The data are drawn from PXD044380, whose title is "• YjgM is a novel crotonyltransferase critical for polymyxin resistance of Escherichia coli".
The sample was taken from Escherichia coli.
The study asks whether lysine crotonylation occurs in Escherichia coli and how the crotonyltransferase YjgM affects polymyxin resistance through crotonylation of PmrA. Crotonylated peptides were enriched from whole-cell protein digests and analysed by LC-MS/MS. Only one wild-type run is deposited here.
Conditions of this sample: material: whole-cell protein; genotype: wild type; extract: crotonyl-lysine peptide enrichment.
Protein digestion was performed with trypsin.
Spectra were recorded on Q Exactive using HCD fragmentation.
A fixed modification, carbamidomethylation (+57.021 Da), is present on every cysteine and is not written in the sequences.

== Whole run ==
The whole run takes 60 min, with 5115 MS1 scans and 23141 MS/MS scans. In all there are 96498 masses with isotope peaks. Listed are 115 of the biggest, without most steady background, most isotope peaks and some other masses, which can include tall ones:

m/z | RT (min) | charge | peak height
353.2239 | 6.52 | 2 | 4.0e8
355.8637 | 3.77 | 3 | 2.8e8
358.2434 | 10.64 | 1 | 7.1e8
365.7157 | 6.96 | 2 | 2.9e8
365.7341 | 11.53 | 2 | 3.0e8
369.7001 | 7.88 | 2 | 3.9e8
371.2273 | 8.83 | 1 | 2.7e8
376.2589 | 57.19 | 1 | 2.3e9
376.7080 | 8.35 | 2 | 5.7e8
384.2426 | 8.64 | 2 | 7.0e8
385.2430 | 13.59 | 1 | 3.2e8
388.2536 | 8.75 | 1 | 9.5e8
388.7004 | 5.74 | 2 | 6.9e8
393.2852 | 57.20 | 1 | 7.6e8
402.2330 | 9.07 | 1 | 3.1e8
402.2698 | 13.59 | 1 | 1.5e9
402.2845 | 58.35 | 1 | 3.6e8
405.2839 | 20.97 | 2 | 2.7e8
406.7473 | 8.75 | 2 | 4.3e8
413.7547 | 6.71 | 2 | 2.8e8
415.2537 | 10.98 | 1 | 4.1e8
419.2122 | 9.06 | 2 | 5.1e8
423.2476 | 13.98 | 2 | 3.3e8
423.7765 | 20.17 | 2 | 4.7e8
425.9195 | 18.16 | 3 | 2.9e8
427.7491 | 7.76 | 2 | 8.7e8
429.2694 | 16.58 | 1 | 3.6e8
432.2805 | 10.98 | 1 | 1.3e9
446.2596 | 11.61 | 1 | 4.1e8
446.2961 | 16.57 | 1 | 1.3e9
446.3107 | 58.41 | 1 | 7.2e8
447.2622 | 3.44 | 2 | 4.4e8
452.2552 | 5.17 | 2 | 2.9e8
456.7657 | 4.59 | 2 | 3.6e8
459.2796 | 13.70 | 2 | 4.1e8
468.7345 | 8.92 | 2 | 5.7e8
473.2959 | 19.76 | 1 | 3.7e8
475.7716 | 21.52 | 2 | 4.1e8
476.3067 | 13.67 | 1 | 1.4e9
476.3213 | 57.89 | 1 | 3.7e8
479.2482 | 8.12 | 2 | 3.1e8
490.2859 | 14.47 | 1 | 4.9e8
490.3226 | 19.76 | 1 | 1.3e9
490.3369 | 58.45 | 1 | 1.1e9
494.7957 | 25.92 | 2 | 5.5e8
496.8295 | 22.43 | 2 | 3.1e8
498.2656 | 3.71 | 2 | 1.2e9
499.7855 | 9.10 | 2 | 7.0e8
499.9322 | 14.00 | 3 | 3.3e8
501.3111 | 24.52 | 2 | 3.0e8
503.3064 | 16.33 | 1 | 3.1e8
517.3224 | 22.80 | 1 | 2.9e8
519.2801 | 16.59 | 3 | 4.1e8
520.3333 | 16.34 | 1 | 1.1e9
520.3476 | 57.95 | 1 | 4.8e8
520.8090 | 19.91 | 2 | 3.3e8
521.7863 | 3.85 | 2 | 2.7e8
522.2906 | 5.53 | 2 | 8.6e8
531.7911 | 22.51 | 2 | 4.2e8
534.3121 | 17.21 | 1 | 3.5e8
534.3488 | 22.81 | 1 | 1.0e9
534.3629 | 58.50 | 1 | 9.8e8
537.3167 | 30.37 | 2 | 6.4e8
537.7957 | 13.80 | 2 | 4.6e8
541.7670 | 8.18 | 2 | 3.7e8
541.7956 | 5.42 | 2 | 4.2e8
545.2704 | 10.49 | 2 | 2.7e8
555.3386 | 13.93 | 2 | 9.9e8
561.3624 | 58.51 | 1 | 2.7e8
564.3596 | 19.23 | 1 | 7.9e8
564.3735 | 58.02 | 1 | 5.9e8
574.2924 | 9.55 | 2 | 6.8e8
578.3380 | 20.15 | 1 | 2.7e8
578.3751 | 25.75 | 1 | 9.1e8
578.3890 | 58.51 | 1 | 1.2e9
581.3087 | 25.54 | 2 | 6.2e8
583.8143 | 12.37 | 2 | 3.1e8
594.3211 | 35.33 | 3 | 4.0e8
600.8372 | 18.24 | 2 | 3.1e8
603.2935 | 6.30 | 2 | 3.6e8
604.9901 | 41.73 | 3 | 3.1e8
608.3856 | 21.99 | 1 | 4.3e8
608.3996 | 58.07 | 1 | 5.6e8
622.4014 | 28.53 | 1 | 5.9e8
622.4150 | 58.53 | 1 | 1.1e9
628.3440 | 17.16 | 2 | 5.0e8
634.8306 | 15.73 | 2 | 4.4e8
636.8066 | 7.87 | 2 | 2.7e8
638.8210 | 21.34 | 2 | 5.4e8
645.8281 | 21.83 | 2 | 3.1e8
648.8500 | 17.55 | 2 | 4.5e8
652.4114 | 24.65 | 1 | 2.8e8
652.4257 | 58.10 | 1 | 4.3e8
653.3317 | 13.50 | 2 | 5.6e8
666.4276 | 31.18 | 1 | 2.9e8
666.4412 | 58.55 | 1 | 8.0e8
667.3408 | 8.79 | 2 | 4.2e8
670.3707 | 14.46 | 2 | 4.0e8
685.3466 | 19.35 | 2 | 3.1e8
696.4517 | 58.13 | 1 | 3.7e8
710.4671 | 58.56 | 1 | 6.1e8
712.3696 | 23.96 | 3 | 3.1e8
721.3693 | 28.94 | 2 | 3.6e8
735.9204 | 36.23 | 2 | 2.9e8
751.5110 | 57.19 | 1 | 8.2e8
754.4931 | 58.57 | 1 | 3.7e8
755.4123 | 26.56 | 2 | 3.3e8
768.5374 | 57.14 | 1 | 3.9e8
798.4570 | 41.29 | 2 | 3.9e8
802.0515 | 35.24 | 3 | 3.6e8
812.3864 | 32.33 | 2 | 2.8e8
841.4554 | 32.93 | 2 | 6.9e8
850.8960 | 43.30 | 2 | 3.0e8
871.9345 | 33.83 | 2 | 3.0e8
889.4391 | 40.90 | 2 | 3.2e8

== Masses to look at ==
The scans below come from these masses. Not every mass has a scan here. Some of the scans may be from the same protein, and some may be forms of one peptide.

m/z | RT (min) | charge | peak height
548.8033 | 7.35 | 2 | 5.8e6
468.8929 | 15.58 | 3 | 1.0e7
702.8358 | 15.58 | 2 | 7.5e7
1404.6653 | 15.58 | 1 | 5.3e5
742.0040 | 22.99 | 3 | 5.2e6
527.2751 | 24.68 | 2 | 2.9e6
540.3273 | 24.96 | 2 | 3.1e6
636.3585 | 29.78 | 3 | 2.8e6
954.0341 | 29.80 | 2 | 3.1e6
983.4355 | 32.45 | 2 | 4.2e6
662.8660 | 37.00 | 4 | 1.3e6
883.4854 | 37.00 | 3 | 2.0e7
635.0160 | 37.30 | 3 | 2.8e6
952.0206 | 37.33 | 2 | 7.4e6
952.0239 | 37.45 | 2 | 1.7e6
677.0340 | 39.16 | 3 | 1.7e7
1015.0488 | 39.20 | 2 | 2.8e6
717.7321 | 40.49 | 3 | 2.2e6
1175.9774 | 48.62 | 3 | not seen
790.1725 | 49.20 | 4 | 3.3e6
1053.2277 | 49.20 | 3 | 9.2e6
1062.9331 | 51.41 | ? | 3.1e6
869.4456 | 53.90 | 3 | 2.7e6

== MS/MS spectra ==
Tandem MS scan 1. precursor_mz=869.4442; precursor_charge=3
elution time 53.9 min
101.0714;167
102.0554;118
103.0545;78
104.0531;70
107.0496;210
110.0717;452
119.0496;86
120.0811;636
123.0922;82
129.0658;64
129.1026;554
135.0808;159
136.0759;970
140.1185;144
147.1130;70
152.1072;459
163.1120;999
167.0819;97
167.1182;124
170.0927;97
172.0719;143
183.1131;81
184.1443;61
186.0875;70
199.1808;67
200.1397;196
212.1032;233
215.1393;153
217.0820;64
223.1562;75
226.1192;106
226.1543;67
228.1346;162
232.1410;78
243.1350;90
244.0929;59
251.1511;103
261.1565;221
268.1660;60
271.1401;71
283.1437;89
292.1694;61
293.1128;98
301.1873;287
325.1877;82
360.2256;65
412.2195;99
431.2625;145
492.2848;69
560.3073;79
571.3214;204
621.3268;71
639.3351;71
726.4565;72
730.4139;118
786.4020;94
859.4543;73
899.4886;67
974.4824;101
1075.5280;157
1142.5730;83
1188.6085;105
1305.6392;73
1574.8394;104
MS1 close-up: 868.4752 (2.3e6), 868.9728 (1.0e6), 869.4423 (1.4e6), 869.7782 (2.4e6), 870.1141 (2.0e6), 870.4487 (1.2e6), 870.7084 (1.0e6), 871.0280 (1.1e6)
Likeliest peptide: ELAK[Crotonyl]EFLENYLLTDEGLEAVNK
Est. probability: 0.99
From: Maltose/maltodextrin-binding periplasmic protein (malE, P0AEY0)
Fragment assignments:
a1	102.0554
immonium F	120.0811
y1-H2O	129.1026
immonium Y	136.0759
y1	147.1130
a2	215.1393
b2	243.1350
y2	261.1565
y3	360.2256
y4	431.2625
b4-H2O	492.2848
y5	560.3073
b5-H2O	621.3268
b5	639.3351
y7	730.4139
b6	786.4020
y8	859.4543
b7	899.4886
y9	974.4824
y10	1075.5280
b9	1142.5730
y11	1188.6085
b10	1305.6392

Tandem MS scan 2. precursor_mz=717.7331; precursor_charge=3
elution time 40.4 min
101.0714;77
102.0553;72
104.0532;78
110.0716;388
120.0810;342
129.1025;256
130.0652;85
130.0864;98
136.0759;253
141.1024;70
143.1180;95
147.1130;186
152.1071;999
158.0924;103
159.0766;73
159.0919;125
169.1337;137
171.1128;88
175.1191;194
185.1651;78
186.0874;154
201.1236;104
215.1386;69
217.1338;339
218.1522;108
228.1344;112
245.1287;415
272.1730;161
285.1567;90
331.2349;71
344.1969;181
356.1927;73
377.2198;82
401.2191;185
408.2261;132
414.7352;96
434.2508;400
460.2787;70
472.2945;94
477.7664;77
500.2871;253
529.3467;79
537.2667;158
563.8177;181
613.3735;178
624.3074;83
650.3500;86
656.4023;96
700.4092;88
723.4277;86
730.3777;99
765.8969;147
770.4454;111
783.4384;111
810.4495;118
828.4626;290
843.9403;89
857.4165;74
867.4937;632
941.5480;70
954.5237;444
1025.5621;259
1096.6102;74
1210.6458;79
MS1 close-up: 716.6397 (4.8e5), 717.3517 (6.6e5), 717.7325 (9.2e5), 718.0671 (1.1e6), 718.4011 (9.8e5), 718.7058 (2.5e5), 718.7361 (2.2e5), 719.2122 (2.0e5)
Likeliest peptide: PFVGVLSAGINAASPNK[Crotonyl]ELAK
Est. probability: 0.90
From: Maltose/maltodextrin-binding periplasmic protein (malE, P0AEY0)
Fragment assignments:
immonium E	102.0553
immonium F	120.0810
y1-H2O	129.1025
y1-NH3	130.0864
int. GI-CO	143.1180
y1	147.1130
int. NA-CO	158.0924
int. SA	159.0766
int. GI	171.1128
int. NA	186.0874
y2-NH3	201.1236
a2	217.1338
y2	218.1522
int. IN	228.1344
b2	245.1287
int. GIN	285.1567
y3	331.2349
b3	344.1969
int. AGIN	356.1927
b4	401.2191
int. PNK[Crotonyl]	408.2261
y7²⁺	434.2508
y4	460.2787
a5	472.2945
y8²⁺	477.7664
b5	500.2871
int. PNK[Crotonyl]E	537.2667
b6	613.3735
int. PNK[Crotonyl]EL	650.3500
y5	656.4023
b7	700.4092
y6	770.4454
b9-H2O	810.4495
b9	828.4626
y7	867.4937
b10	941.5480
y8	954.5237
y9	1025.5621
y10	1096.6102
y11	1210.6458

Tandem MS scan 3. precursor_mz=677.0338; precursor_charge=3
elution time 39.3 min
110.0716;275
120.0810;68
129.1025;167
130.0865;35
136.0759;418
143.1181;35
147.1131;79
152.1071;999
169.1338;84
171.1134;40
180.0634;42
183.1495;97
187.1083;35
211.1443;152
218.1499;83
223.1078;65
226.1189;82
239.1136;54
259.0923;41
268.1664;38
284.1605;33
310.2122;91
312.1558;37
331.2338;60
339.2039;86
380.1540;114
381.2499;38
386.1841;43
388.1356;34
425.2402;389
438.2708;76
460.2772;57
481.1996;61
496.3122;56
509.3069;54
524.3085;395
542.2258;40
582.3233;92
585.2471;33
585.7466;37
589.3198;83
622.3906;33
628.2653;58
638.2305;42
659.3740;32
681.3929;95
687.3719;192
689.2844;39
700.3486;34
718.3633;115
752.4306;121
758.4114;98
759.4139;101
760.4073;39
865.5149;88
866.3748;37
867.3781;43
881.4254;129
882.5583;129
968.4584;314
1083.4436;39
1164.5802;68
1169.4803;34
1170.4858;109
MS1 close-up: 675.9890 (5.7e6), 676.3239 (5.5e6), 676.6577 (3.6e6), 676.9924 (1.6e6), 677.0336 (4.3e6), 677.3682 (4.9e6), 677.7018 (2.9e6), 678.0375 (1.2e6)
Likeliest peptide: DKPLGAVALK[Crotonyl]SYEEELAK
Est. probability: 0.99
From: Maltose/maltodextrin-binding periplasmic protein (malE, P0AEY0)
Fragment assignments:
y1-H2O	129.1025
y1-NH3	130.0865
immonium Y	136.0759
y1	147.1131
y2	218.1499
b2-H2O	226.1189
int. PLG	268.1664
y3	331.2338
int. PLGA	339.2039
int. ALK[Crotonyl]	381.2499
int. EEE	388.1356
int. PLGAV	438.2708
y4	460.2772
int. PLGAVA	509.3069
b6	582.3233
y5	589.3198
b7	681.3929
y6-H2O	700.3486
y6	718.3633
b8	752.4306
b9	865.5149
y7	881.4254
y8	968.4584
y9	1164.5802

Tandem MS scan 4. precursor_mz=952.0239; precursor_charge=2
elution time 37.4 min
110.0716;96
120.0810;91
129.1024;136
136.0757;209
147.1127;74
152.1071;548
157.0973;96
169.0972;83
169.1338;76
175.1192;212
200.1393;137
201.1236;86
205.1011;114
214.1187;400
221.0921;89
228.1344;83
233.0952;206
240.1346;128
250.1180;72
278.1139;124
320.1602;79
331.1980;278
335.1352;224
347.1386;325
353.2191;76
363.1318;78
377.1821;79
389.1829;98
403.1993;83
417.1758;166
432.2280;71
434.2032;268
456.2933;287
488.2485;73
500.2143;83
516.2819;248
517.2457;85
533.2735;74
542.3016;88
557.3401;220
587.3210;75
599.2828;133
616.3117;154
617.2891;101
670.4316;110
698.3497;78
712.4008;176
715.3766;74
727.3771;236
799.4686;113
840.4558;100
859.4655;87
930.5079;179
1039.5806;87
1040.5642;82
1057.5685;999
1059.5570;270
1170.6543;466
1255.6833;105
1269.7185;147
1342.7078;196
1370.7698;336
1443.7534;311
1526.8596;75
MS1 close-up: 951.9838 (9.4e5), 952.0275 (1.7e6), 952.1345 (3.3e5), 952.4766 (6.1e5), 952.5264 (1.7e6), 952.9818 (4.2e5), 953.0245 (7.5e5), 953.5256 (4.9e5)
Likeliest peptide: VNYGVTVLPTFK[Crotonyl]GQPSK
Est. probability: 0.90
From: Maltose/maltodextrin-binding periplasmic protein (malE, P0AEY0)
Fragment assignments:
immonium F	120.0810
y1-H2O	129.1024
immonium Y	136.0757
y1	147.1127
int. GV	157.0973
int. VT	201.1236
b2	214.1187
int. YG	221.0921
int. NY-CO	250.1180
int. NY	278.1139
int. YGV	320.1602
y3	331.1980
int. NYG	335.1352
b3	377.1821
b4-NH3	417.1758
b4	434.2032
y5	516.2819
b5	533.2735
int. PTFK[Crotonyl]	542.3016
b6-H2O	616.3117
b6-NH3	617.2891
y6	712.4008
b7-H2O	715.3766
int. PTFK[Crotonyl]GQ	727.3771
y7	859.4655
y9	1057.5685
y10	1170.6543
y11	1269.7185
y12	1370.7698
y14	1526.8596

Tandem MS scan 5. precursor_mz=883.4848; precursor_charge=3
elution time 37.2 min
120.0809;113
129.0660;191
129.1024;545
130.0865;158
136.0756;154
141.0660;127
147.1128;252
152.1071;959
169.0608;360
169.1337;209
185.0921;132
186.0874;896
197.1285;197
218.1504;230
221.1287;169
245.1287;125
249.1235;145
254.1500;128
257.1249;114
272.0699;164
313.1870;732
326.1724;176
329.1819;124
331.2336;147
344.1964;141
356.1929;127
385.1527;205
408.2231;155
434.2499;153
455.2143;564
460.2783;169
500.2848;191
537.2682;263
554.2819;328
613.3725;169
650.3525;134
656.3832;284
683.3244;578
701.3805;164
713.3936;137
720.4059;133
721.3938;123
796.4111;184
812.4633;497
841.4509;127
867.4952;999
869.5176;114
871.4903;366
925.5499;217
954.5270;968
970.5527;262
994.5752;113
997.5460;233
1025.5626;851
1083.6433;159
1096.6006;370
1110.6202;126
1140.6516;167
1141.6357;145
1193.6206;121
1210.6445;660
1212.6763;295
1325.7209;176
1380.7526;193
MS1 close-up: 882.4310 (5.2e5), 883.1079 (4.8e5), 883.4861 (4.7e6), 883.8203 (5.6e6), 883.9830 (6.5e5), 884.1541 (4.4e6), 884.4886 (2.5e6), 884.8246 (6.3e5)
Relative to scan 2, the neutral mass is about 497.26 Da heavier. The peaks in common include that scan's y3, y4, y7, y7²⁺, y8, y9, y10 and y11. Moved by the same mass: scan 2's b3 to 841.4509 (b8 here), b5 to 997.5460 (b10 here), b9 to 1325.7209 (b14 here).
Likeliest peptide: GQPSKPFVGVLSAGINAASPNK[Crotonyl]ELAK
Est. probability: 0.99
From: Maltose/maltodextrin-binding periplasmic protein (malE, P0AEY0)
Fragment assignments:
immonium F	120.0809
int. AG	129.0660
y1-H2O	129.1024
y1-NH3	130.0865
y1	147.1128
b2-NH3	169.0608
int. PS	185.0921
b2	186.0874
y2	218.1504
int. PF	245.1287
int. NAA	257.1249
int. PSK	313.1870
int. K[Crotonyl]E	326.1724
int. LSAG	329.1819
y3	331.2336
int. PFV	344.1964
int. AGIN	356.1929
int. PNK[Crotonyl]	408.2231
y7²⁺	434.2499
y4	460.2783
int. PFVGV	500.2848
int. PNK[Crotonyl]E	537.2682
int. PFVGVL	613.3725
int. PNK[Crotonyl]EL	650.3525
b8	841.4509
y7	867.4952
y8	954.5270
b10	997.5460
y9	1025.5626
y10	1096.6006
y11-NH3	1193.6206
y11	1210.6445
b14	1325.7209
y13	1380.7526

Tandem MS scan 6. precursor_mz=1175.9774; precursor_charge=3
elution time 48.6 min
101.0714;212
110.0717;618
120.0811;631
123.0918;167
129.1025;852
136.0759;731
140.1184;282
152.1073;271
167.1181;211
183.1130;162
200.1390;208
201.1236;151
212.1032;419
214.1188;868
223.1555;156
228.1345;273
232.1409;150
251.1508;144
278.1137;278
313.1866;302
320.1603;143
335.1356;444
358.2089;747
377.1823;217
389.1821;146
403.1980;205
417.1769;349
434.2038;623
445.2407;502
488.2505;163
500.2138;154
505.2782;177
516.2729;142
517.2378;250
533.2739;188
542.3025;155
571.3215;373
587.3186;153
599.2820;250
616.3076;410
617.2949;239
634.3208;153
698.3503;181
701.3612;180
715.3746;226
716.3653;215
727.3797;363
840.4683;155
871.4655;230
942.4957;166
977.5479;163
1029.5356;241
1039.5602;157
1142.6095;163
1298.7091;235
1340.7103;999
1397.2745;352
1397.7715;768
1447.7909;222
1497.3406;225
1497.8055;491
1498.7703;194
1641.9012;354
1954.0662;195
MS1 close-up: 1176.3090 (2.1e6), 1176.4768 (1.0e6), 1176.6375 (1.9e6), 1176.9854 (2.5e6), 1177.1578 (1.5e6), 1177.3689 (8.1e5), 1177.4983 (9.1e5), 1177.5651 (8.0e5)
Compared with scan 4, this peptide measures about 1622.88 Da heavier. The peaks in common include that scan's b2, b3, b4 and b5. Moved by the same mass: that scan's y3 to 1954.0662 (y20 here).
Likeliest peptide: VNYGVTVLPTFK[Crotonyl]GQPSKPFVGVLSAGINAASPNK
Est. probability: 0.90
Other possibilities: VNYGVTVLPTFKGQPSK[Crotonyl]PFVGVLSAGINAASPNK (0.05)
From: Maltose/maltodextrin-binding periplasmic protein (malE, P0AEY0)
Fragment assignments (first sequence):
immonium Q	101.0714
immonium F	120.0811
y1-H2O	129.1025
immonium Y	136.0759
int. VT-H2O	183.1130
int. IN-CO	200.1390
int. VT	201.1236
int. PN	212.1032
b2	214.1188
int. IN	228.1345
int. NY	278.1137
int. PSK	313.1866
int. YGV	320.1603
int. NYG	335.1356
y3	358.2089
b3	377.1823
b4-NH3	417.1769
b4	434.2038
y4	445.2407
a5	505.2782
y5	516.2729
b5	533.2739
y6	587.3186
b6-H2O	616.3076
b6-NH3	617.2949
b6	634.3208
y7	701.3612
b7-H2O	715.3746
b7-NH3	716.3653
int. PTFK[Crotonyl]GQ	727.3797
y9	871.4655
y10	942.4957
y20²⁺	977.5479
y11	1029.5356
y12	1142.6095
y14	1298.7091
y26²⁺	1340.7103
y27²⁺	1397.2745
y15	1397.7715
y29²⁺	1497.3406
y17	1641.9012
y20	1954.0662

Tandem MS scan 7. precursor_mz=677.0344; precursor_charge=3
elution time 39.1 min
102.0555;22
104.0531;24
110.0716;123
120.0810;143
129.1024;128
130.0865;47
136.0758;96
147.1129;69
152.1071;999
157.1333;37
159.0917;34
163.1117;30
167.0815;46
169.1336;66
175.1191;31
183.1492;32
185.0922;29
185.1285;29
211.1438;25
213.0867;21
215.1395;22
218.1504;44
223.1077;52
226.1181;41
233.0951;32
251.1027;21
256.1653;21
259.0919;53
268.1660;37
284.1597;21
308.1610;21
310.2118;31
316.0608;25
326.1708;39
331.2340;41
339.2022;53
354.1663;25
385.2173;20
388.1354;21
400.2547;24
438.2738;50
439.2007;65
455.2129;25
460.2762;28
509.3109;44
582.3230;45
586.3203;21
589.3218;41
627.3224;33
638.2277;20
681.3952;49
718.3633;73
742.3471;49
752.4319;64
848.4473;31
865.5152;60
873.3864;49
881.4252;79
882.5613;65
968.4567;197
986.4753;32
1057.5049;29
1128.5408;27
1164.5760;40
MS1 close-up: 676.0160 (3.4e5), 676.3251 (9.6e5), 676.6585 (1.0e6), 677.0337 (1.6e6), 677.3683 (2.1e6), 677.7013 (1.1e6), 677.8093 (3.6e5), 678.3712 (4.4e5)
The same precursor as scan 3 and at about the same time. Recurring here: that scan's y2, y3, y4, y5, y6, y7, y8 and y9.
Likeliest peptide: DKPLGAVALK[Crotonyl]SYEEELAK
Est. probability: 0.99
From: Maltose/maltodextrin-binding periplasmic protein (malE, P0AEY0)
Fragment assignments:
immonium E	102.0555
y1-H2O	129.1024
y1-NH3	130.0865
immonium Y	136.0758
y1	147.1129
y2	218.1504
b2-H2O	226.1181
int. PLG	268.1660
y3	331.2340
int. PLGA	339.2022
int. EEE	388.1354
int. PLGAV	438.2738
y4	460.2762
int. PLGAVA	509.3109
b6	582.3230
y5	589.3218
b7	681.3952
y6	718.3633
b8	752.4319
b9	865.5152
y7	881.4252
y8	968.4567
y9	1164.5760

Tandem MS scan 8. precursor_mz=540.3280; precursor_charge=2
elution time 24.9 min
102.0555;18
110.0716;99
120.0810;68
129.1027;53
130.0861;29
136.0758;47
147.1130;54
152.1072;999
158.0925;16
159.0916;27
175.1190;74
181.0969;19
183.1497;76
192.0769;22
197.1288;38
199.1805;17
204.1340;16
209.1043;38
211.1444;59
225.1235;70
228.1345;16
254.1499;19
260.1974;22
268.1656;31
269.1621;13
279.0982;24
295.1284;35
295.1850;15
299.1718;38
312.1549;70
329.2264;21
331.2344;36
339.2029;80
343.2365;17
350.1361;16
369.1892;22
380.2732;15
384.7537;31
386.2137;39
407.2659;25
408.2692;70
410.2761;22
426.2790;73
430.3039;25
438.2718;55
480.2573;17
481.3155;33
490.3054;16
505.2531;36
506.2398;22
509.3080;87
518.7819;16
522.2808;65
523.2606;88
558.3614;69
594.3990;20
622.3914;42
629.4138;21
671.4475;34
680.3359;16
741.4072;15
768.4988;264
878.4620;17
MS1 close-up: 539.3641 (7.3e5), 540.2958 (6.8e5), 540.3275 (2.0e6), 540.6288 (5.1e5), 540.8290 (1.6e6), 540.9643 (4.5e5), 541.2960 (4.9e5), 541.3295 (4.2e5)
Likeliest peptide: DK[Crotonyl]PLGAVALK
Est. probability: 0.99
From: Maltose/maltodextrin-binding periplasmic protein (malE, P0AEY0)
Fragment assignments:
y1-H2O	129.1027
y1-NH3	130.0861
y1	147.1130
y2	260.1974
b2-NH3	295.1284
b2	312.1549
y3	331.2344
y8²⁺	384.7537
y4	430.3039
y6	558.3614
y7	671.4475
y8	768.4988

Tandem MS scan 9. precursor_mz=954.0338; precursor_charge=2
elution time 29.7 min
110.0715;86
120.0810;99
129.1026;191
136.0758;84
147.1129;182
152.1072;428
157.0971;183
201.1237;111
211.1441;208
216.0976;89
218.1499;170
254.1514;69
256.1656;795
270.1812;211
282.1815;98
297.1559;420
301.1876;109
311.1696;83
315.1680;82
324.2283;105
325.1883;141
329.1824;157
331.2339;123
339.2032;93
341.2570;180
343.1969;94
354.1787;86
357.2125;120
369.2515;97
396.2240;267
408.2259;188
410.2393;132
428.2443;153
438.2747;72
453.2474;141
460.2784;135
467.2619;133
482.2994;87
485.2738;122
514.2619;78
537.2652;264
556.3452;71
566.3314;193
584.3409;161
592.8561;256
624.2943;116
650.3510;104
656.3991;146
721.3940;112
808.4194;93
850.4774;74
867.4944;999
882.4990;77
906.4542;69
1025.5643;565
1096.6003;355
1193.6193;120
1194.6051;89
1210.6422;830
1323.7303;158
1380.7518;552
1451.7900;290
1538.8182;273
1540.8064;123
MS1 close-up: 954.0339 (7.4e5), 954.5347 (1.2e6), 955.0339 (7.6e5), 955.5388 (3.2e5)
Against scan 2, the neutral mass is about 244.12 Da lighter. The peaks in common include that scan's y2, y3, y4, y5, y7, y9, y10 and y11. Shifted by that mass: that scan's b4 to 157.0971 (b2 here), b5 to 256.1656 (b3 here), b6 to 369.2515 (b4 here), b9 to 584.3409 (b7 here).
Likeliest peptide: VGVLSAGINAASPNK[Crotonyl]ELAK
Est. probability: 0.90
From: Maltose/maltodextrin-binding periplasmic protein (malE, P0AEY0)
Fragment assignments:
a2	129.1026
y1	147.1129
b2	157.0971
y2-NH3	201.1237
int. SAG	216.0976
y2	218.1499
b3	256.1656
int. GVL	270.1812
int. NK[Crotonyl]	311.1696
int. LSAG	329.1824
y3	331.2339
a4	341.2570
int. GVLS	357.2125
b4	369.2515
int. PNK[Crotonyl]	408.2259
b5-H2O	438.2747
y4	460.2784
int. PNK[Crotonyl]E	537.2652
a7	556.3452
b7-H2O	566.3314
b7	584.3409
int. PNK[Crotonyl]EL	650.3510
y5	656.3991
y7	867.4944
b10	882.4990
y9	1025.5643
y10	1096.6003
y11-NH3	1193.6193
y11	1210.6422
y12	1323.7303
y13	1380.7518
y14	1451.7900
y15	1538.8182

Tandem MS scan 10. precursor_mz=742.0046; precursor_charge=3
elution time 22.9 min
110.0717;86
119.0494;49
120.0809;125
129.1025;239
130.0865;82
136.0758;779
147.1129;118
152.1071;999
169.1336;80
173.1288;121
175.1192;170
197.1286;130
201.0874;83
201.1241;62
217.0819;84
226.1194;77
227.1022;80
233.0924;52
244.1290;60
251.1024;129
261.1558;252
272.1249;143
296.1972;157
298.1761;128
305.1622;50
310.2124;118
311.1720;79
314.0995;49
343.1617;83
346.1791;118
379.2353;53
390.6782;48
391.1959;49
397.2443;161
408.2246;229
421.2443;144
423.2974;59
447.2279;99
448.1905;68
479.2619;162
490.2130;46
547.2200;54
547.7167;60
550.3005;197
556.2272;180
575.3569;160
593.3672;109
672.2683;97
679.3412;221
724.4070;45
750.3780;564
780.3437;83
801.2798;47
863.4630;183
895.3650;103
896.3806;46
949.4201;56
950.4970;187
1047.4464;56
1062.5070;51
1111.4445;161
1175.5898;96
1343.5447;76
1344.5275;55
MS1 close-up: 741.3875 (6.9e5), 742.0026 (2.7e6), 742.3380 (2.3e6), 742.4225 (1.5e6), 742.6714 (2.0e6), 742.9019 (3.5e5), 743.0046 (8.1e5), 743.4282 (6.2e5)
Likeliest peptide: NK[Crotonyl]HM[Oxidation]NADTDYSIAEAAFNK
Est. probability: 0.99
From: Maltose/maltodextrin-binding periplasmic protein (malE, P0AEY0)
Fragment assignments:
immonium H	110.0717
immonium F	120.0809
y1-H2O	129.1025
y1-NH3	130.0865
immonium Y	136.0758
y1	147.1129
int. SI-CO	173.1288
int. AE	201.0874
int. SI	201.1241
int. DT	217.0819
int. YS-H2O	233.0924
y2-NH3	244.1290
int. YS	251.1024
y2	261.1558
int. AEA	272.1249
b2	311.1720
int. AEAA	343.1617
b6²⁺	390.6782
y3-NH3	391.1959
y3	408.2246
b7²⁺	448.1905
y4	479.2619
b9-H2O²⁺	547.2200
b9-NH3²⁺	547.7167
y5	550.3005
b9²⁺	556.2272
b11-H2O²⁺	672.2683
y6	679.3412
y7	750.3780
b6	780.3437
y8	863.4630
b7	895.3650
y9	950.4970
b9-CH4SO	1047.4464
b9	1111.4445
b11-H2O	1343.5447
b11-NH3	1344.5275

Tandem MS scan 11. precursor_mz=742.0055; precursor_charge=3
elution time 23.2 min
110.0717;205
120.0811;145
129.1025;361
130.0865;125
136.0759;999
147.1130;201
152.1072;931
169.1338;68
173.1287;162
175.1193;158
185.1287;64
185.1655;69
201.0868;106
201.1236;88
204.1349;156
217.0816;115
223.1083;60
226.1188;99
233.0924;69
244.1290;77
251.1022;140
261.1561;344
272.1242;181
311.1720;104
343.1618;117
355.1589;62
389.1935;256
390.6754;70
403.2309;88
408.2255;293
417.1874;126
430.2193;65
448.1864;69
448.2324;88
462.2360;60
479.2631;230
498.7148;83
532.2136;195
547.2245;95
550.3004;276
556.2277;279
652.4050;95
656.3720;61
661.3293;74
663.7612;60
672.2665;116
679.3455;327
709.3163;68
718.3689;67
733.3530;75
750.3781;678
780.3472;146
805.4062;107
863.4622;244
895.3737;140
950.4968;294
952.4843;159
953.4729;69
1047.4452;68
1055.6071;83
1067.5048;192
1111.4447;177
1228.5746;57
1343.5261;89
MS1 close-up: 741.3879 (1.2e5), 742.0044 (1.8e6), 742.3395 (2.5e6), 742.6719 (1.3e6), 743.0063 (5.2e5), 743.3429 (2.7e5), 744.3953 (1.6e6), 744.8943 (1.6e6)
Same precursor as scan 10 and at about the same time. Shared peaks include scan 10's y2, y3, y4, y5, y6, y7, y8 and y9.
Likeliest peptide: NK[Crotonyl]HM[Oxidation]NADTDYSIAEAAFNK
Est. probability: 0.99
From: Maltose/maltodextrin-binding periplasmic protein (malE, P0AEY0)
Fragment assignments:
immonium H	110.0717
immonium F	120.0811
y1-H2O	129.1025
y1-NH3	130.0865
immonium Y	136.0759
y1	147.1130
int. SI-CO	173.1287
int. IA	185.1287
int. AE	201.0868
int. SI	201.1236
int. DT	217.0816
int. YS-CO	223.1083
int. YS-H2O	233.0924
y2-NH3	244.1290
int. YS	251.1022
y2	261.1561
int. AEA	272.1242
b2	311.1720
int. AEAA	343.1618
b5²⁺	355.1589
b6²⁺	390.6754
y3	408.2255
b3-H2O	430.2193
b7²⁺	448.1864
b3	448.2324
y4-NH3	462.2360
y4	479.2631
b8²⁺	498.7148
b9-H2O²⁺	547.2245
y5	550.3004
b9²⁺	556.2277
y6-H2O	661.3293
b11-H2O²⁺	672.2665
y6	679.3455
b5	709.3163
y7-NH3	733.3530
y7	750.3781
b6	780.3472
y8	863.4622
b7	895.3737
y9	950.4968
b9-CH4SO	1047.4452
b9	1111.4447
y11	1228.5746
b11-H2O	1343.5261

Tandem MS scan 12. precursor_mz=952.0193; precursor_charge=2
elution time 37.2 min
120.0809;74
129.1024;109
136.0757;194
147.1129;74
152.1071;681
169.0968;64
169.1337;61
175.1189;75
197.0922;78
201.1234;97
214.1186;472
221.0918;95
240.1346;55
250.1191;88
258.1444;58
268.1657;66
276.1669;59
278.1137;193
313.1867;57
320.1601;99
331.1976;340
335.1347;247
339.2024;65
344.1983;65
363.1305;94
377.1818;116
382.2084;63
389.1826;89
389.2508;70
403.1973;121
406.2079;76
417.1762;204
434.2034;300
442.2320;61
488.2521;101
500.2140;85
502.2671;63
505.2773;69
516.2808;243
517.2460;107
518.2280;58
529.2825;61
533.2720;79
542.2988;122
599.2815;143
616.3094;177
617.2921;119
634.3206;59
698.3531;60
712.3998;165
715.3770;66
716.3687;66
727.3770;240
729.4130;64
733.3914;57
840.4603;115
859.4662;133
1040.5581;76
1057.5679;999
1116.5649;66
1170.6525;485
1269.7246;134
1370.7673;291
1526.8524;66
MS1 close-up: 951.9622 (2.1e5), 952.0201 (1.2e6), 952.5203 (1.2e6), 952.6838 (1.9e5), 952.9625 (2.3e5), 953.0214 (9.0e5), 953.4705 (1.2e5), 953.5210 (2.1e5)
The same precursor as scan 4 and at about the same time. Recurring here: that scan's y5, y6, y7, y9, y10, y11, y12 and y14.
Likeliest peptide: VNYGVTVLPTFK[Crotonyl]GQPSK
Est. probability: 0.90
From: Maltose/maltodextrin-binding periplasmic protein (malE, P0AEY0)
Fragment assignments:
immonium F	120.0809
y1-H2O	129.1024
immonium Y	136.0757
y1	147.1129
b2-NH3	197.0922
int. VT	201.1234
b2	214.1186
int. YG	221.0918
int. GVT-H2O	240.1346
int. NY-CO	250.1191
int. GVT	258.1444
int. NY	278.1137
y3-H2O	313.1867
int. YGV	320.1601
y3	331.1976
int. NYG	335.1347
int. FK[Crotonyl]	344.1983
b3	377.1818
int. K[Crotonyl]GQ	382.2084
a4	406.2079
b4-NH3	417.1762
b4	434.2034
y4-NH3	442.2320
int. TFK[Crotonyl]G	502.2671
a5	505.2773
y5	516.2808
y9²⁺	529.2825
b5	533.2720
int. PTFK[Crotonyl]	542.2988
b6-H2O	616.3094
b6-NH3	617.2921
b6	634.3206
y6	712.3998
b7-H2O	715.3770
b7-NH3	716.3687
int. PTFK[Crotonyl]GQ	727.3770
b7	733.3914
y7	859.4662
y9	1057.5679
y10	1170.6525
y11	1269.7246
y12	1370.7673
y14	1526.8524

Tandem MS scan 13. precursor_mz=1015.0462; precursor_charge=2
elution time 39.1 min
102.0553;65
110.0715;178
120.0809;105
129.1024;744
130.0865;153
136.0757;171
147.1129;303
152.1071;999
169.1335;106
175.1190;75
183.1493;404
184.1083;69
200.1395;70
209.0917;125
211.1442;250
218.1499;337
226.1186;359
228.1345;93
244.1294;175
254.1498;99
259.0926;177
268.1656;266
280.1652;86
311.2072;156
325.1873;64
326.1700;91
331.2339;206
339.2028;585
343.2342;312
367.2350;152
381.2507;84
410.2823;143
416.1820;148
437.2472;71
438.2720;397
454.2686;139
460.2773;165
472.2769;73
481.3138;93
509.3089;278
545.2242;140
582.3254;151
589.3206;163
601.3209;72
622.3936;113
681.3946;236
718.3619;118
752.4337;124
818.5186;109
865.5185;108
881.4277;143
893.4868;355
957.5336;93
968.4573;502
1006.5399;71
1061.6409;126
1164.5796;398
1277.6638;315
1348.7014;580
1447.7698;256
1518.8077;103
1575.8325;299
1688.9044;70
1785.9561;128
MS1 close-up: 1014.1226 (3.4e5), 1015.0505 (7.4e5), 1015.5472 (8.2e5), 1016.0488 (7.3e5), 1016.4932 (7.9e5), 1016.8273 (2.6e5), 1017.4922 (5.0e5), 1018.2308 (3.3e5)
Same neutral mass as scan 3, in a different charge state and at about the same time. Recurring here: that scan's y2, y3, y4, y5, y6, y7, y8 and y9.
Likeliest peptide: DKPLGAVALK[Crotonyl]SYEEELAK
Est. probability: 0.99
From: Maltose/maltodextrin-binding periplasmic protein (malE, P0AEY0)
Fragment assignments:
immonium E	102.0553
y1-H2O	129.1024
y1-NH3	130.0865
immonium Y	136.0757
y1	147.1129
int. PL-CO	183.1493
y2-H2O	200.1395
int. PL	211.1442
y2	218.1499
b2-H2O	226.1186
int. GAV	228.1345
b2	244.1294
int. EE	259.0926
int. PLG	268.1656
y3	331.2339
int. PLGA	339.2028
int. ALK[Crotonyl]	381.2507
int. PLGAV	438.2720
b4	454.2686
y4	460.2773
int. PLGAVA	509.3089
b6	582.3254
y5	589.3206
b7	681.3946
y6	718.3619
b8	752.4337
b9	865.5185
y7	881.4277
y16²⁺	893.4868
y17²⁺	957.5336
y8	968.4573
p-NH3²⁺	1006.5399
b10	1061.6409
y9	1164.5796
y10	1277.6638
y11	1348.7014
y12	1447.7698
y13	1518.8077
y14	1575.8325
y15	1688.9044
y16	1785.9561

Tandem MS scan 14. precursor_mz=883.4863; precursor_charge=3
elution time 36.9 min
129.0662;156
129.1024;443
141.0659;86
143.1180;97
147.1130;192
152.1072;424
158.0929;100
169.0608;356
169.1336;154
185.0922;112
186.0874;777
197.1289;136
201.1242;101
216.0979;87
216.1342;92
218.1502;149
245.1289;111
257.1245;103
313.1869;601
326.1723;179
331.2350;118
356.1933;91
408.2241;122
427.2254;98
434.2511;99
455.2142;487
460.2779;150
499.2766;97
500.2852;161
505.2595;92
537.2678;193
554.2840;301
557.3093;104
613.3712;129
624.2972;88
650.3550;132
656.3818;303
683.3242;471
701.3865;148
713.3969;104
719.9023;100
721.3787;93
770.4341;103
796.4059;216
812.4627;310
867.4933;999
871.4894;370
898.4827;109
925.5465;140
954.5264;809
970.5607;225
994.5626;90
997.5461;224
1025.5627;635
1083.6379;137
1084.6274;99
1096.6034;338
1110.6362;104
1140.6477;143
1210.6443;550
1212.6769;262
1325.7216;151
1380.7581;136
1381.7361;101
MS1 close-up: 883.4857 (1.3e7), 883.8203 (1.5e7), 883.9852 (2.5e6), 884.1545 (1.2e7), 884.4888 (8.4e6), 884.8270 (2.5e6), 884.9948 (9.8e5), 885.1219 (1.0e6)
The same precursor as scan 5 and at about the same time. Recurring here: scan 5's y4, y7, y7²⁺, y8, y9, y10, y11 and y13.
Likeliest peptide: GQPSKPFVGVLSAGINAASPNK[Crotonyl]ELAK
Est. probability: 0.99
From: Maltose/maltodextrin-binding periplasmic protein (malE, P0AEY0)
Fragment assignments:
int. AG	129.0662
y1-H2O	129.1024
y1	147.1130
a2	158.0929
b2-NH3	169.0608
int. PS	185.0922
b2	186.0874
y2-NH3	201.1242
int. SAG	216.0979
int. SK	216.1342
y2	218.1502
int. PF	245.1289
int. NAA	257.1245
int. PSK	313.1869
int. K[Crotonyl]E	326.1723
y3	331.2350
int. AGIN	356.1933
int. PNK[Crotonyl]	408.2241
y7²⁺	434.2511
y4	460.2779
b10²⁺	499.2766
int. PFVGV	500.2852
int. PNK[Crotonyl]E	537.2678
int. PSKPF	557.3093
int. PFVGVL	613.3712
int. PNK[Crotonyl]EL	650.3550
int. PSKPFV	656.3818
b15²⁺	719.9023
y6	770.4341
y7	867.4933
b9	898.4827
y8	954.5264
b10	997.5461
y9	1025.5627
y10	1096.6034
b11	1110.6362
y11	1210.6443
b14	1325.7216
y13	1380.7581

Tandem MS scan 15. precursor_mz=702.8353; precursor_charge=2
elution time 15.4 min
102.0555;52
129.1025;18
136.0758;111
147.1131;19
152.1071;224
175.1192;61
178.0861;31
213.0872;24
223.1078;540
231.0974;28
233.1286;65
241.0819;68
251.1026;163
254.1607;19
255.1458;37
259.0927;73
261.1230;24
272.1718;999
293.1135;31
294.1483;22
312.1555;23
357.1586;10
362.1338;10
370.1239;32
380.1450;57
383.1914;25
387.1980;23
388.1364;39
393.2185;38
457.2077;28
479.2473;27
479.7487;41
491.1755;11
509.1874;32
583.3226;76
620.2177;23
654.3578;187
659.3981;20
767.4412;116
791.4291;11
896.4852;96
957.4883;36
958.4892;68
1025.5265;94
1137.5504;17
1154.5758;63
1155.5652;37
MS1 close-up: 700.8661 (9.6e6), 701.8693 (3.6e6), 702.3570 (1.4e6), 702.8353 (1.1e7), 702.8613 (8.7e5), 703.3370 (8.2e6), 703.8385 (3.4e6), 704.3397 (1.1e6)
Likeliest peptide: SYEEELAK[Crotonyl]DPR
Est. probability: 0.99
From: Maltose/maltodextrin-binding periplasmic protein (malE, P0AEY0)
Fragment assignments:
immonium E	102.0555
immonium Y	136.0758
y1	175.1192
int. DP	213.0872
a2	223.1078
int. EE-CO	231.0974
int. EE-H2O	241.0819
b2	251.1026
y2-H2O	254.1607
y2-NH3	255.1458
int. EE	259.0927
y2	272.1718
int. YE	293.1135
int. K[Crotonyl]D	312.1555
b3-H2O	362.1338
int. EEE-H2O	370.1239
b3	380.1450
int. AK[Crotonyl]D	383.1914
y3	387.1980
int. EEE	388.1364
b4-H2O	491.1755
b4	509.1874
y4	583.3226
b5-H2O	620.2177
y5	654.3578
y6	767.4412
y7	896.4852
y8	1025.5265
y9-NH3	1137.5504
y9	1154.5758

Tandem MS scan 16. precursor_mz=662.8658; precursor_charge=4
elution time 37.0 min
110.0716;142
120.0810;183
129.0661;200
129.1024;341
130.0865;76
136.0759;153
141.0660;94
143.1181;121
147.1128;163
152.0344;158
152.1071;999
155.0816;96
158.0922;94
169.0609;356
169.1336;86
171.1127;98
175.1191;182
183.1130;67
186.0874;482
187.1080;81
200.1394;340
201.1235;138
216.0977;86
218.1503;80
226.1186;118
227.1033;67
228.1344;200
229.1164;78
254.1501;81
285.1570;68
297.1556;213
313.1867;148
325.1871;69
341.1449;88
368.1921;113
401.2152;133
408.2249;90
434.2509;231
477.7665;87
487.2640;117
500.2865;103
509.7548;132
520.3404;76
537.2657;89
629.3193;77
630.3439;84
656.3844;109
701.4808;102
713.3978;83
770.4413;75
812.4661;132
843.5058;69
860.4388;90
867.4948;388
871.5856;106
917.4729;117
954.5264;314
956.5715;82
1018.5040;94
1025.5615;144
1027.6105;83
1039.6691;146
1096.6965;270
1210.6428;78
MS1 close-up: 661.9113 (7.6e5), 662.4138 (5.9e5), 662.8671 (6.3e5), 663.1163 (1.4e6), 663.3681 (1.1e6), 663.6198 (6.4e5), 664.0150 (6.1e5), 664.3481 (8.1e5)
The same neutral mass as scan 5, at another charge and at about the same time. Shared peaks include that scan's b2, y1, y2, y7, y7²⁺, y8, y9 and y11.
Likeliest peptide: GQPSKPFVGVLSAGINAASPNK[Crotonyl]ELAK
Est. probability: 0.90
From: Maltose/maltodextrin-binding periplasmic protein (malE, P0AEY0)
Fragment assignments:
immonium F	120.0810
y1-H2O	129.1024
y1-NH3	130.0865
y1	147.1128
a2	158.0922
b2-NH3	169.0609
b2	186.0874
y2-H2O	200.1394
y2-NH3	201.1235
int. SAG	216.0977
y2	218.1503
int. GIN	285.1570
int. PSK	313.1867
int. PFVG	401.2152
int. PNK[Crotonyl]	408.2249
y7²⁺	434.2509
y8²⁺	477.7665
int. PFVGV	500.2865
int. PNK[Crotonyl]E	537.2657
y6	770.4413
y7	867.4948
y8	954.5264
y9	1025.5615
y11	1210.6428

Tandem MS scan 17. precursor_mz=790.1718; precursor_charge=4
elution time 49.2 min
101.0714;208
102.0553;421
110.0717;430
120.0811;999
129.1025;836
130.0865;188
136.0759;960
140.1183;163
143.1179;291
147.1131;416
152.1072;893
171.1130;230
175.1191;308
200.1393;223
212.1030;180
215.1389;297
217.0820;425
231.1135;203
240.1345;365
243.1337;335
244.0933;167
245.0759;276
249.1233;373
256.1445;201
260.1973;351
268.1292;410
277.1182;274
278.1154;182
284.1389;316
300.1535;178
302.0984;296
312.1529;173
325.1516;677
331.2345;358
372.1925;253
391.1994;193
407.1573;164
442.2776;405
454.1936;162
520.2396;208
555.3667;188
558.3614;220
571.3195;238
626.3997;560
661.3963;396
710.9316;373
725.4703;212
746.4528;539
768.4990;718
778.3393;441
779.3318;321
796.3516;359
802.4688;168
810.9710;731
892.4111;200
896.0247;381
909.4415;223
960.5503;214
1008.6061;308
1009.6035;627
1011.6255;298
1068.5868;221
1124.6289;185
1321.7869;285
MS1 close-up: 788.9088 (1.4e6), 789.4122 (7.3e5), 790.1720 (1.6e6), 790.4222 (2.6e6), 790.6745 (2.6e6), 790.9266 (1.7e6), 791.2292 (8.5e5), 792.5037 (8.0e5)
Against scan 8, the neutral mass is about 2078.02 Da heavier. Shared peaks include scan 8's y1, y2, y3, y6 and y8.
Likeliest peptide: EFLENYLLTDEGLEAVNK[Crotonyl]DKPLGAVALK
Est. probability: 0.90
Other possibilities: EFLENYLLTDEGLEAVNKDK[Crotonyl]PLGAVALK (0.05)
From: Maltose/maltodextrin-binding periplasmic protein (malE, P0AEY0)
Fragment assignments (first sequence):
a1	102.0553
immonium F	120.0811
y1-H2O	129.1025
y1-NH3	130.0865
immonium Y	136.0759
int. GL-CO	143.1179
y1	147.1131
int. GL	171.1130
int. LT	215.1389
int. TD	217.0820
int. LE	243.1337
int. EN	244.0933
int. DE	245.0759
a2	249.1233
y2	260.1973
b2	277.1182
int. NY	278.1154
int. EGL	300.1535
int. DEG	302.0984
y3	331.2345
b3-H2O	372.1925
int. NYL	391.1994
int. ENY	407.1573
int. LENY	520.2396
y6	558.3614
y12²⁺	661.3963
y13²⁺	710.9316
y14²⁺	746.4528
y8	768.4990
b6-H2O	778.3393
b6-NH3	779.3318
b6	796.3516
y15²⁺	810.9710
b7-NH3	892.4111
y17²⁺	896.0247
b7	909.4415
y18²⁺	960.5503
y10	1011.6255
y20²⁺	1068.5868
y12	1321.7869

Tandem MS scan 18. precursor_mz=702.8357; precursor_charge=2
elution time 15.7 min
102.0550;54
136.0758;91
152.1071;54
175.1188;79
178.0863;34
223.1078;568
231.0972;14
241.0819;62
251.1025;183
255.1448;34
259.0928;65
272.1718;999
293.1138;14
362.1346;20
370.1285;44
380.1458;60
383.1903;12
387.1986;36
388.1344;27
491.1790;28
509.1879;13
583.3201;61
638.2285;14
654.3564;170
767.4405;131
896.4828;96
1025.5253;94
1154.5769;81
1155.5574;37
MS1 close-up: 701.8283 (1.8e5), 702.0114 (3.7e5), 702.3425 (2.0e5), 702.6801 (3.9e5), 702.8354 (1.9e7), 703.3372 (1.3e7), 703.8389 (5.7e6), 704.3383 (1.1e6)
Same precursor as scan 15 and at about the same time. The peaks in common include scan 15's y2, y3, y4, y5, y6, y7, y8 and y9.
Likeliest peptide: SYEEELAK[Crotonyl]DPR
Est. probability: 0.99
From: Maltose/maltodextrin-binding periplasmic protein (malE, P0AEY0)
Fragment assignments:
immonium E	102.0550
immonium Y	136.0758
y1	175.1188
a2	223.1078
int. EE-CO	231.0972
int. EE-H2O	241.0819
b2	251.1025
y2-NH3	255.1448
int. EE	259.0928
y2	272.1718
int. YE	293.1138
b3-H2O	362.1346
b3	380.1458
int. AK[Crotonyl]D	383.1903
y3	387.1986
int. EEE	388.1344
b4-H2O	491.1790
b4	509.1879
y4	583.3201
b5	638.2285
y5	654.3564
y6	767.4405
y7	896.4828
y8	1025.5253
y9	1154.5769

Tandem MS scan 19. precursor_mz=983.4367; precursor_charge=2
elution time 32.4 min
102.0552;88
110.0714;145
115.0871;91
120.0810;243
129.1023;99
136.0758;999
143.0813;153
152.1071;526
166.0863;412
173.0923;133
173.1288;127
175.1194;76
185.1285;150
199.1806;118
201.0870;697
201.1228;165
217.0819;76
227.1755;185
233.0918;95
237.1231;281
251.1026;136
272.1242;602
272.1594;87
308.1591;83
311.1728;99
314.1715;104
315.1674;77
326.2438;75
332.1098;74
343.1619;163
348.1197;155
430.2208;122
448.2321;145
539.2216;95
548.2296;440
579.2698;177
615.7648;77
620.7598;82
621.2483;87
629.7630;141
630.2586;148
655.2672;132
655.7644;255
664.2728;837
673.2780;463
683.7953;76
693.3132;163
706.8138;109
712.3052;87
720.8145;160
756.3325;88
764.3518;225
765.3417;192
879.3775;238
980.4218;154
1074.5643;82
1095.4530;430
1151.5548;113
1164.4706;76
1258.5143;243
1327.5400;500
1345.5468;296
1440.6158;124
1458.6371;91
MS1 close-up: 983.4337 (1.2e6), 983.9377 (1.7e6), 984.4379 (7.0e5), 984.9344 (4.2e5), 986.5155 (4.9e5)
Likeliest peptide: NK[Crotonyl]HMNADTDYSIAEAAF
Est. probability: 0.90
From: Maltose/maltodextrin-binding periplasmic protein (malE, P0AEY0)
Fragment assignments:
immonium E	102.0552
immonium H	110.0714
int. AA-CO	115.0871
immonium F	120.0810
immonium Y	136.0758
int. AA	143.0813
y1	166.0863
int. AE-CO	173.0923
int. SI-CO	173.1288
int. IA	185.1285
int. AE	201.0870
int. SI	201.1228
int. DT	217.0819
int. YS-H2O	233.0918
y2	237.1231
int. YS	251.1026
int. AEA	272.1242
int. SIA	272.1594
y3	308.1591
b2	311.1728
int. IAE	314.1715
int. DTD	332.1098
int. AEAA	343.1619
b3-H2O	430.2208
b3	448.2321
b9-H2O²⁺	539.2216
b9²⁺	548.2296
b4	579.2698
b10-H2O²⁺	620.7598
b10-NH3²⁺	621.2483
b10²⁺	629.7630
b11-H2O²⁺	664.2728
b11²⁺	673.2780
b5	693.3132
b12-H2O²⁺	720.8145
b13-H2O²⁺	756.3325
b6	764.3518
b13²⁺	765.3417
b7	879.3775
b8	980.4218
b9	1095.4530
b10	1258.5143
b11-H2O	1327.5400
b11	1345.5468
b12-H2O	1440.6158
b12	1458.6371

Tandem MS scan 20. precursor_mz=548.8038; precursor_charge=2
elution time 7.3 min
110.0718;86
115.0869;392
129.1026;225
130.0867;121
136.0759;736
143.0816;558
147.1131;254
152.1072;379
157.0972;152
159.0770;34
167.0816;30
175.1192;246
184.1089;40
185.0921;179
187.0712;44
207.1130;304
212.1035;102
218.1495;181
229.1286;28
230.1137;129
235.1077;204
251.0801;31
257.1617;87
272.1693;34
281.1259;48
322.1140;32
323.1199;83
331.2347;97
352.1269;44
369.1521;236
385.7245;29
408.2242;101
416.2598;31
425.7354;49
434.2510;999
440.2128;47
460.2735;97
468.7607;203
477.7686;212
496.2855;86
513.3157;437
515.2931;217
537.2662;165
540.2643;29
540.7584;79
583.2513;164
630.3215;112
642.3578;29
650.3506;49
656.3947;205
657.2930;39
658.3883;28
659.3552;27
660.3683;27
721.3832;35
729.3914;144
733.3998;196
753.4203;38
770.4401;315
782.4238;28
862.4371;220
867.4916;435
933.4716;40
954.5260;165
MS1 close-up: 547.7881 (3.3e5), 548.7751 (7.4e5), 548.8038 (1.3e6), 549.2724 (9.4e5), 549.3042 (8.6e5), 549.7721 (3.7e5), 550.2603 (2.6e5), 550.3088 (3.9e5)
Relative to scan 9, the neutral mass is about 810.46 Da lighter. Recurring here: that scan's y1, y2, y3, y4, y5 and y7.
Likeliest peptide: AASPNK[Crotonyl]ELAK
Est. probability: 0.90
From: Maltose/maltodextrin-binding periplasmic protein (malE, P0AEY0)
Fragment assignments:
a2	115.0869
y1-H2O	129.1026
y1-NH3	130.0867
b2	143.0816
y1	147.1131
int. SP-CO	157.0972
int. AS	159.0770
int. SP-H2O	167.0816
int. SP	185.0921
b3-H2O	212.1035
y2	218.1495
b3	230.1137
y3	331.2347
y6²⁺	385.7245
int. PNK[Crotonyl]	408.2242
y7-NH3²⁺	425.7354
y7²⁺	434.2510
int. NK[Crotonyl]E	440.2128
y4	460.2735
y8-H2O²⁺	468.7607
y8²⁺	477.7686
int. PNK[Crotonyl]E	537.2662
int. PNK[Crotonyl]EL	650.3506
y5	656.3947
int. PNK[Crotonyl]ELA	721.3832
y6-NH3	753.4203
y6	770.4401
b8-NH3	862.4371
y7	867.4916
b9-NH3	933.4716
y8	954.5260

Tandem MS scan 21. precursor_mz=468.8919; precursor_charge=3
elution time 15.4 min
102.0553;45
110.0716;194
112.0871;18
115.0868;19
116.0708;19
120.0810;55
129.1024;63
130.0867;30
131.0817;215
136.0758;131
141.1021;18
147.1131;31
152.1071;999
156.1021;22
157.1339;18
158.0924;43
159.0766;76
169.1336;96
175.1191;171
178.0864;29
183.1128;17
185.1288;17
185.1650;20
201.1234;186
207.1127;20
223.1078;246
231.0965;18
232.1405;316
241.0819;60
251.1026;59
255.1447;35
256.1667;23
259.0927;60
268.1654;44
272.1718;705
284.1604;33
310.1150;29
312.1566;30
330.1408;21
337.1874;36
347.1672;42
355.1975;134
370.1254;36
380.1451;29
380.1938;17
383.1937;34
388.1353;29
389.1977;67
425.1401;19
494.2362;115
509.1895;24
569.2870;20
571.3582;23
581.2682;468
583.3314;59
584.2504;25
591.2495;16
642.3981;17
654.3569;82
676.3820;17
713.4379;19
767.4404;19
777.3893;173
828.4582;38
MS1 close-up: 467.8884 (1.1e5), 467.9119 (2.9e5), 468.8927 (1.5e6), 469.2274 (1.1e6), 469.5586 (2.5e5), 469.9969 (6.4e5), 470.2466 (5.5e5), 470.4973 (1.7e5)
Same neutral mass as scan 15, at another charge and at about the same time. The peaks in common include scan 15's b2, b3, b4, y1, y2, y5 and y6.
Likeliest peptide: SYEEELAK[Crotonyl]DPR
Est. probability: 0.99
From: Maltose/maltodextrin-binding periplasmic protein (malE, P0AEY0)
Fragment assignments:
immonium E	102.0553
immonium R-NH3	112.0871
immonium Y	136.0758
y1-NH3	158.0924
y1	175.1191
a2	223.1078
b2	251.1026
y2-NH3	255.1447
y2	272.1718
int. EEE-H2O	370.1254
b3	380.1451
int. AK[Crotonyl]D	383.1937
int. EEE	388.1353
b4	509.1895
y5	654.3569
y6	767.4404

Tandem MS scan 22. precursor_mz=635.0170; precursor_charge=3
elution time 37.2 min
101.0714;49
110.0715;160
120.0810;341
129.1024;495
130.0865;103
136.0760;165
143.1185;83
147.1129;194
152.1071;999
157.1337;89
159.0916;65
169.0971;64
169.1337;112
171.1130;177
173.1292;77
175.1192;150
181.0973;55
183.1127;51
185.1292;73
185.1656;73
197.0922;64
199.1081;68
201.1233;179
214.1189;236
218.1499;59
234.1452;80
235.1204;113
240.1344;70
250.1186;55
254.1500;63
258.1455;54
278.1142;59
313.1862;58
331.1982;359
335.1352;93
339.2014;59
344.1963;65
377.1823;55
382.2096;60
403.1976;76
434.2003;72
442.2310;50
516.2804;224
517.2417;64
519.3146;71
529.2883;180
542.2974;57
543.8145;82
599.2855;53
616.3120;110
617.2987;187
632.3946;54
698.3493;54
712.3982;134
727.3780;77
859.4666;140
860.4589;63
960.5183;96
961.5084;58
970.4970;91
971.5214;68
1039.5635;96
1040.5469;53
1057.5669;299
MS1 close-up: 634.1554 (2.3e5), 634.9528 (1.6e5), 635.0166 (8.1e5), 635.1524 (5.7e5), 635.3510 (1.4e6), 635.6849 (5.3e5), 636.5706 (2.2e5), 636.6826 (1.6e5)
Same neutral mass as scan 4, at another charge and at about the same time. The peaks in common include that scan's b3, b4, y1, y3, y5, y6, y7 and y9.
Likeliest peptide: VNYGVTVLPTFK[Crotonyl]GQPSK
Est. probability: 0.90
From: Maltose/maltodextrin-binding periplasmic protein (malE, P0AEY0)
Fragment assignments:
immonium Q	101.0714
immonium F	120.0810
y1-H2O	129.1024
y1-NH3	130.0865
immonium Y	136.0760
y1	147.1129
int. PT-CO	171.1130
int. VT-CO	173.1292
int. PT-H2O	181.0973
int. VT-H2O	183.1127
b2-NH3	197.0922
int. PT	199.1081
int. VT	201.1233
b2	214.1189
y2	234.1452
int. GVT-H2O	240.1344
int. NY-CO	250.1186
int. K[Crotonyl]G	254.1500
int. GVT	258.1455
int. NY	278.1142
y3-H2O	313.1862
y3	331.1982
int. NYG	335.1352
int. FK[Crotonyl]	344.1963
b3	377.1823
int. K[Crotonyl]GQ	382.2096
b4	434.2003
y4-NH3	442.2310
y5	516.2804
y9²⁺	529.2883
int. PTFK[Crotonyl]	542.2974
b6-H2O	616.3120
b6-NH3	617.2987
y6	712.3982
int. PTFK[Crotonyl]GQ	727.3780
y7	859.4666
y8	960.5183
y9-H2O	1039.5635
y9-NH3	1040.5469
y9	1057.5669

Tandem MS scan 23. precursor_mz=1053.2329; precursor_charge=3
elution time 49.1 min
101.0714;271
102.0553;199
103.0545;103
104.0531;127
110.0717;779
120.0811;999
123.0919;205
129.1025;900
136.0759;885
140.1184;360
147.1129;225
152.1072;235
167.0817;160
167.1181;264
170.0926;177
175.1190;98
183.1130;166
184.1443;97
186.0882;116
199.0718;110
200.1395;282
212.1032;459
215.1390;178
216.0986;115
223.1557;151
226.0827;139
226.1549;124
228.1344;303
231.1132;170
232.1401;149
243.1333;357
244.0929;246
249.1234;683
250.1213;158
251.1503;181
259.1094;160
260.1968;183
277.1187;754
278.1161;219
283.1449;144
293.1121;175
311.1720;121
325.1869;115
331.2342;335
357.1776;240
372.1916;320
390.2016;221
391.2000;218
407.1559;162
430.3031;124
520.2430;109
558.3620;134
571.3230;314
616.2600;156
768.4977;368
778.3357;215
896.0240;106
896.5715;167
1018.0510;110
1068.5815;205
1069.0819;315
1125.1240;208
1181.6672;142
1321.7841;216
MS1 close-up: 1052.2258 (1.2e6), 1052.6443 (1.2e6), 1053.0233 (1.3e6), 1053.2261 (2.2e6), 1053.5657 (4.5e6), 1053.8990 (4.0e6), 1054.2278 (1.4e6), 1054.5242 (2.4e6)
Same neutral mass as scan 17, in a different charge state and at about the same time. A modification may sit on another residue here, which would move the fragments between the two sites. The peaks in common include that scan's y1, y2, y3, y6, y8, y12, y17²⁺ and y20²⁺.
Likeliest peptide: EFLENYLLTDEGLEAVNKDK[Crotonyl]PLGAVALK
Est. probability: 0.55
Other possibilities: EFLENYLLTDEGLEAVNK[Crotonyl]DKPLGAVALK (0.35)
From: Maltose/maltodextrin-binding periplasmic protein (malE, P0AEY0)
Fragment assignments (first sequence):
a1	102.0553
immonium F	120.0811
y1-H2O	129.1025
immonium Y	136.0759
y1	147.1129
int. LT	215.1390
int. EN-CO	216.0986
int. EN-H2O	226.0827
int. GAV	228.1344
int. LE	243.1333
int. EN	244.0929
a2	249.1234
b2-H2O	259.1094
y2	260.1968
b2	277.1187
int. NY	278.1161
y3	331.2342
int. LEN	357.1776
b3-H2O	372.1916
b3	390.2016
int. NYL	391.2000
int. ENY	407.1559
y4	430.3031
int. LENY	520.2430
y6	558.3620
b5-NH3	616.2600
y8	768.4977
b6-H2O	778.3357
y17²⁺	896.0240
y19²⁺	1018.0510
y20²⁺	1068.5815
y20²⁺ iso1	1069.0819
y21²⁺	1125.1240
y22²⁺	1181.6672
y12	1321.7841

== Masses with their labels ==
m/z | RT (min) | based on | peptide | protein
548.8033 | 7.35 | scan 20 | AASPNK[Crotonyl]ELAK | malE
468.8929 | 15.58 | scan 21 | SYEEELAK[Crotonyl]DPR | malE
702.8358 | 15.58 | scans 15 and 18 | SYEEELAK[Crotonyl]DPR | malE
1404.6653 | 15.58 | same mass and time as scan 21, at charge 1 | SYEEELAK[Crotonyl]DPR | malE
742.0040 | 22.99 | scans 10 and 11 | NK[Crotonyl]HM[Oxidation]NADTDYSIAEAAFNK | malE
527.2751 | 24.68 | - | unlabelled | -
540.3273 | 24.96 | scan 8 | DK[Crotonyl]PLGAVALK | malE
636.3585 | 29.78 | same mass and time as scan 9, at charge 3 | VGVLSAGINAASPNK[Crotonyl]ELAK | malE
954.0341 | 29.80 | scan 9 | VGVLSAGINAASPNK[Crotonyl]ELAK | malE
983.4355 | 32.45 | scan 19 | NK[Crotonyl]HMNADTDYSIAEAAF | malE
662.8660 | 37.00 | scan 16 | GQPSKPFVGVLSAGINAASPNK[Crotonyl]ELAK | malE
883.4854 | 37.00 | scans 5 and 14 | GQPSKPFVGVLSAGINAASPNK[Crotonyl]ELAK | malE
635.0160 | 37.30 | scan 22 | VNYGVTVLPTFK[Crotonyl]GQPSK | malE
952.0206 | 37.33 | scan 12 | VNYGVTVLPTFK[Crotonyl]GQPSK | malE
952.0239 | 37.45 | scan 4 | VNYGVTVLPTFK[Crotonyl]GQPSK | malE
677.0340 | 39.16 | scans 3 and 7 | DKPLGAVALK[Crotonyl]SYEEELAK | malE
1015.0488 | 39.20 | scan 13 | DKPLGAVALK[Crotonyl]SYEEELAK | malE
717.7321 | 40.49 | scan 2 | PFVGVLSAGINAASPNK[Crotonyl]ELAK | malE
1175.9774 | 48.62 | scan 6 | VNYGVTVLPTFK[Crotonyl]GQPSKPFVGVLSAGINAASPNK (site uncertain) | malE
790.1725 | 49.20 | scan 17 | EFLENYLLTDEGLEAVNK[Crotonyl]DKPLGAVALK (site uncertain) | malE
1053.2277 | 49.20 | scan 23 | EFLENYLLTDEGLEAVNKDK[Crotonyl]PLGAVALK (site uncertain) | malE
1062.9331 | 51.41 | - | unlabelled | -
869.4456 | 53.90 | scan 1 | ELAK[Crotonyl]EFLENYLLTDEGLEAVNK | malE

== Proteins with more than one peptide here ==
- Scans 1, 2, 3, 4, 5, 6, 7, 8, 9, 10, 11, 12, 13, 14, 15, 16, 17, 18, 19, 20, 21, 22 and 23: 13 peptides of Maltose/maltodextrin-binding periplasmic protein (malE, P0AEY0). These scans cover residues 227-245 and 266-342 of its 396 residues.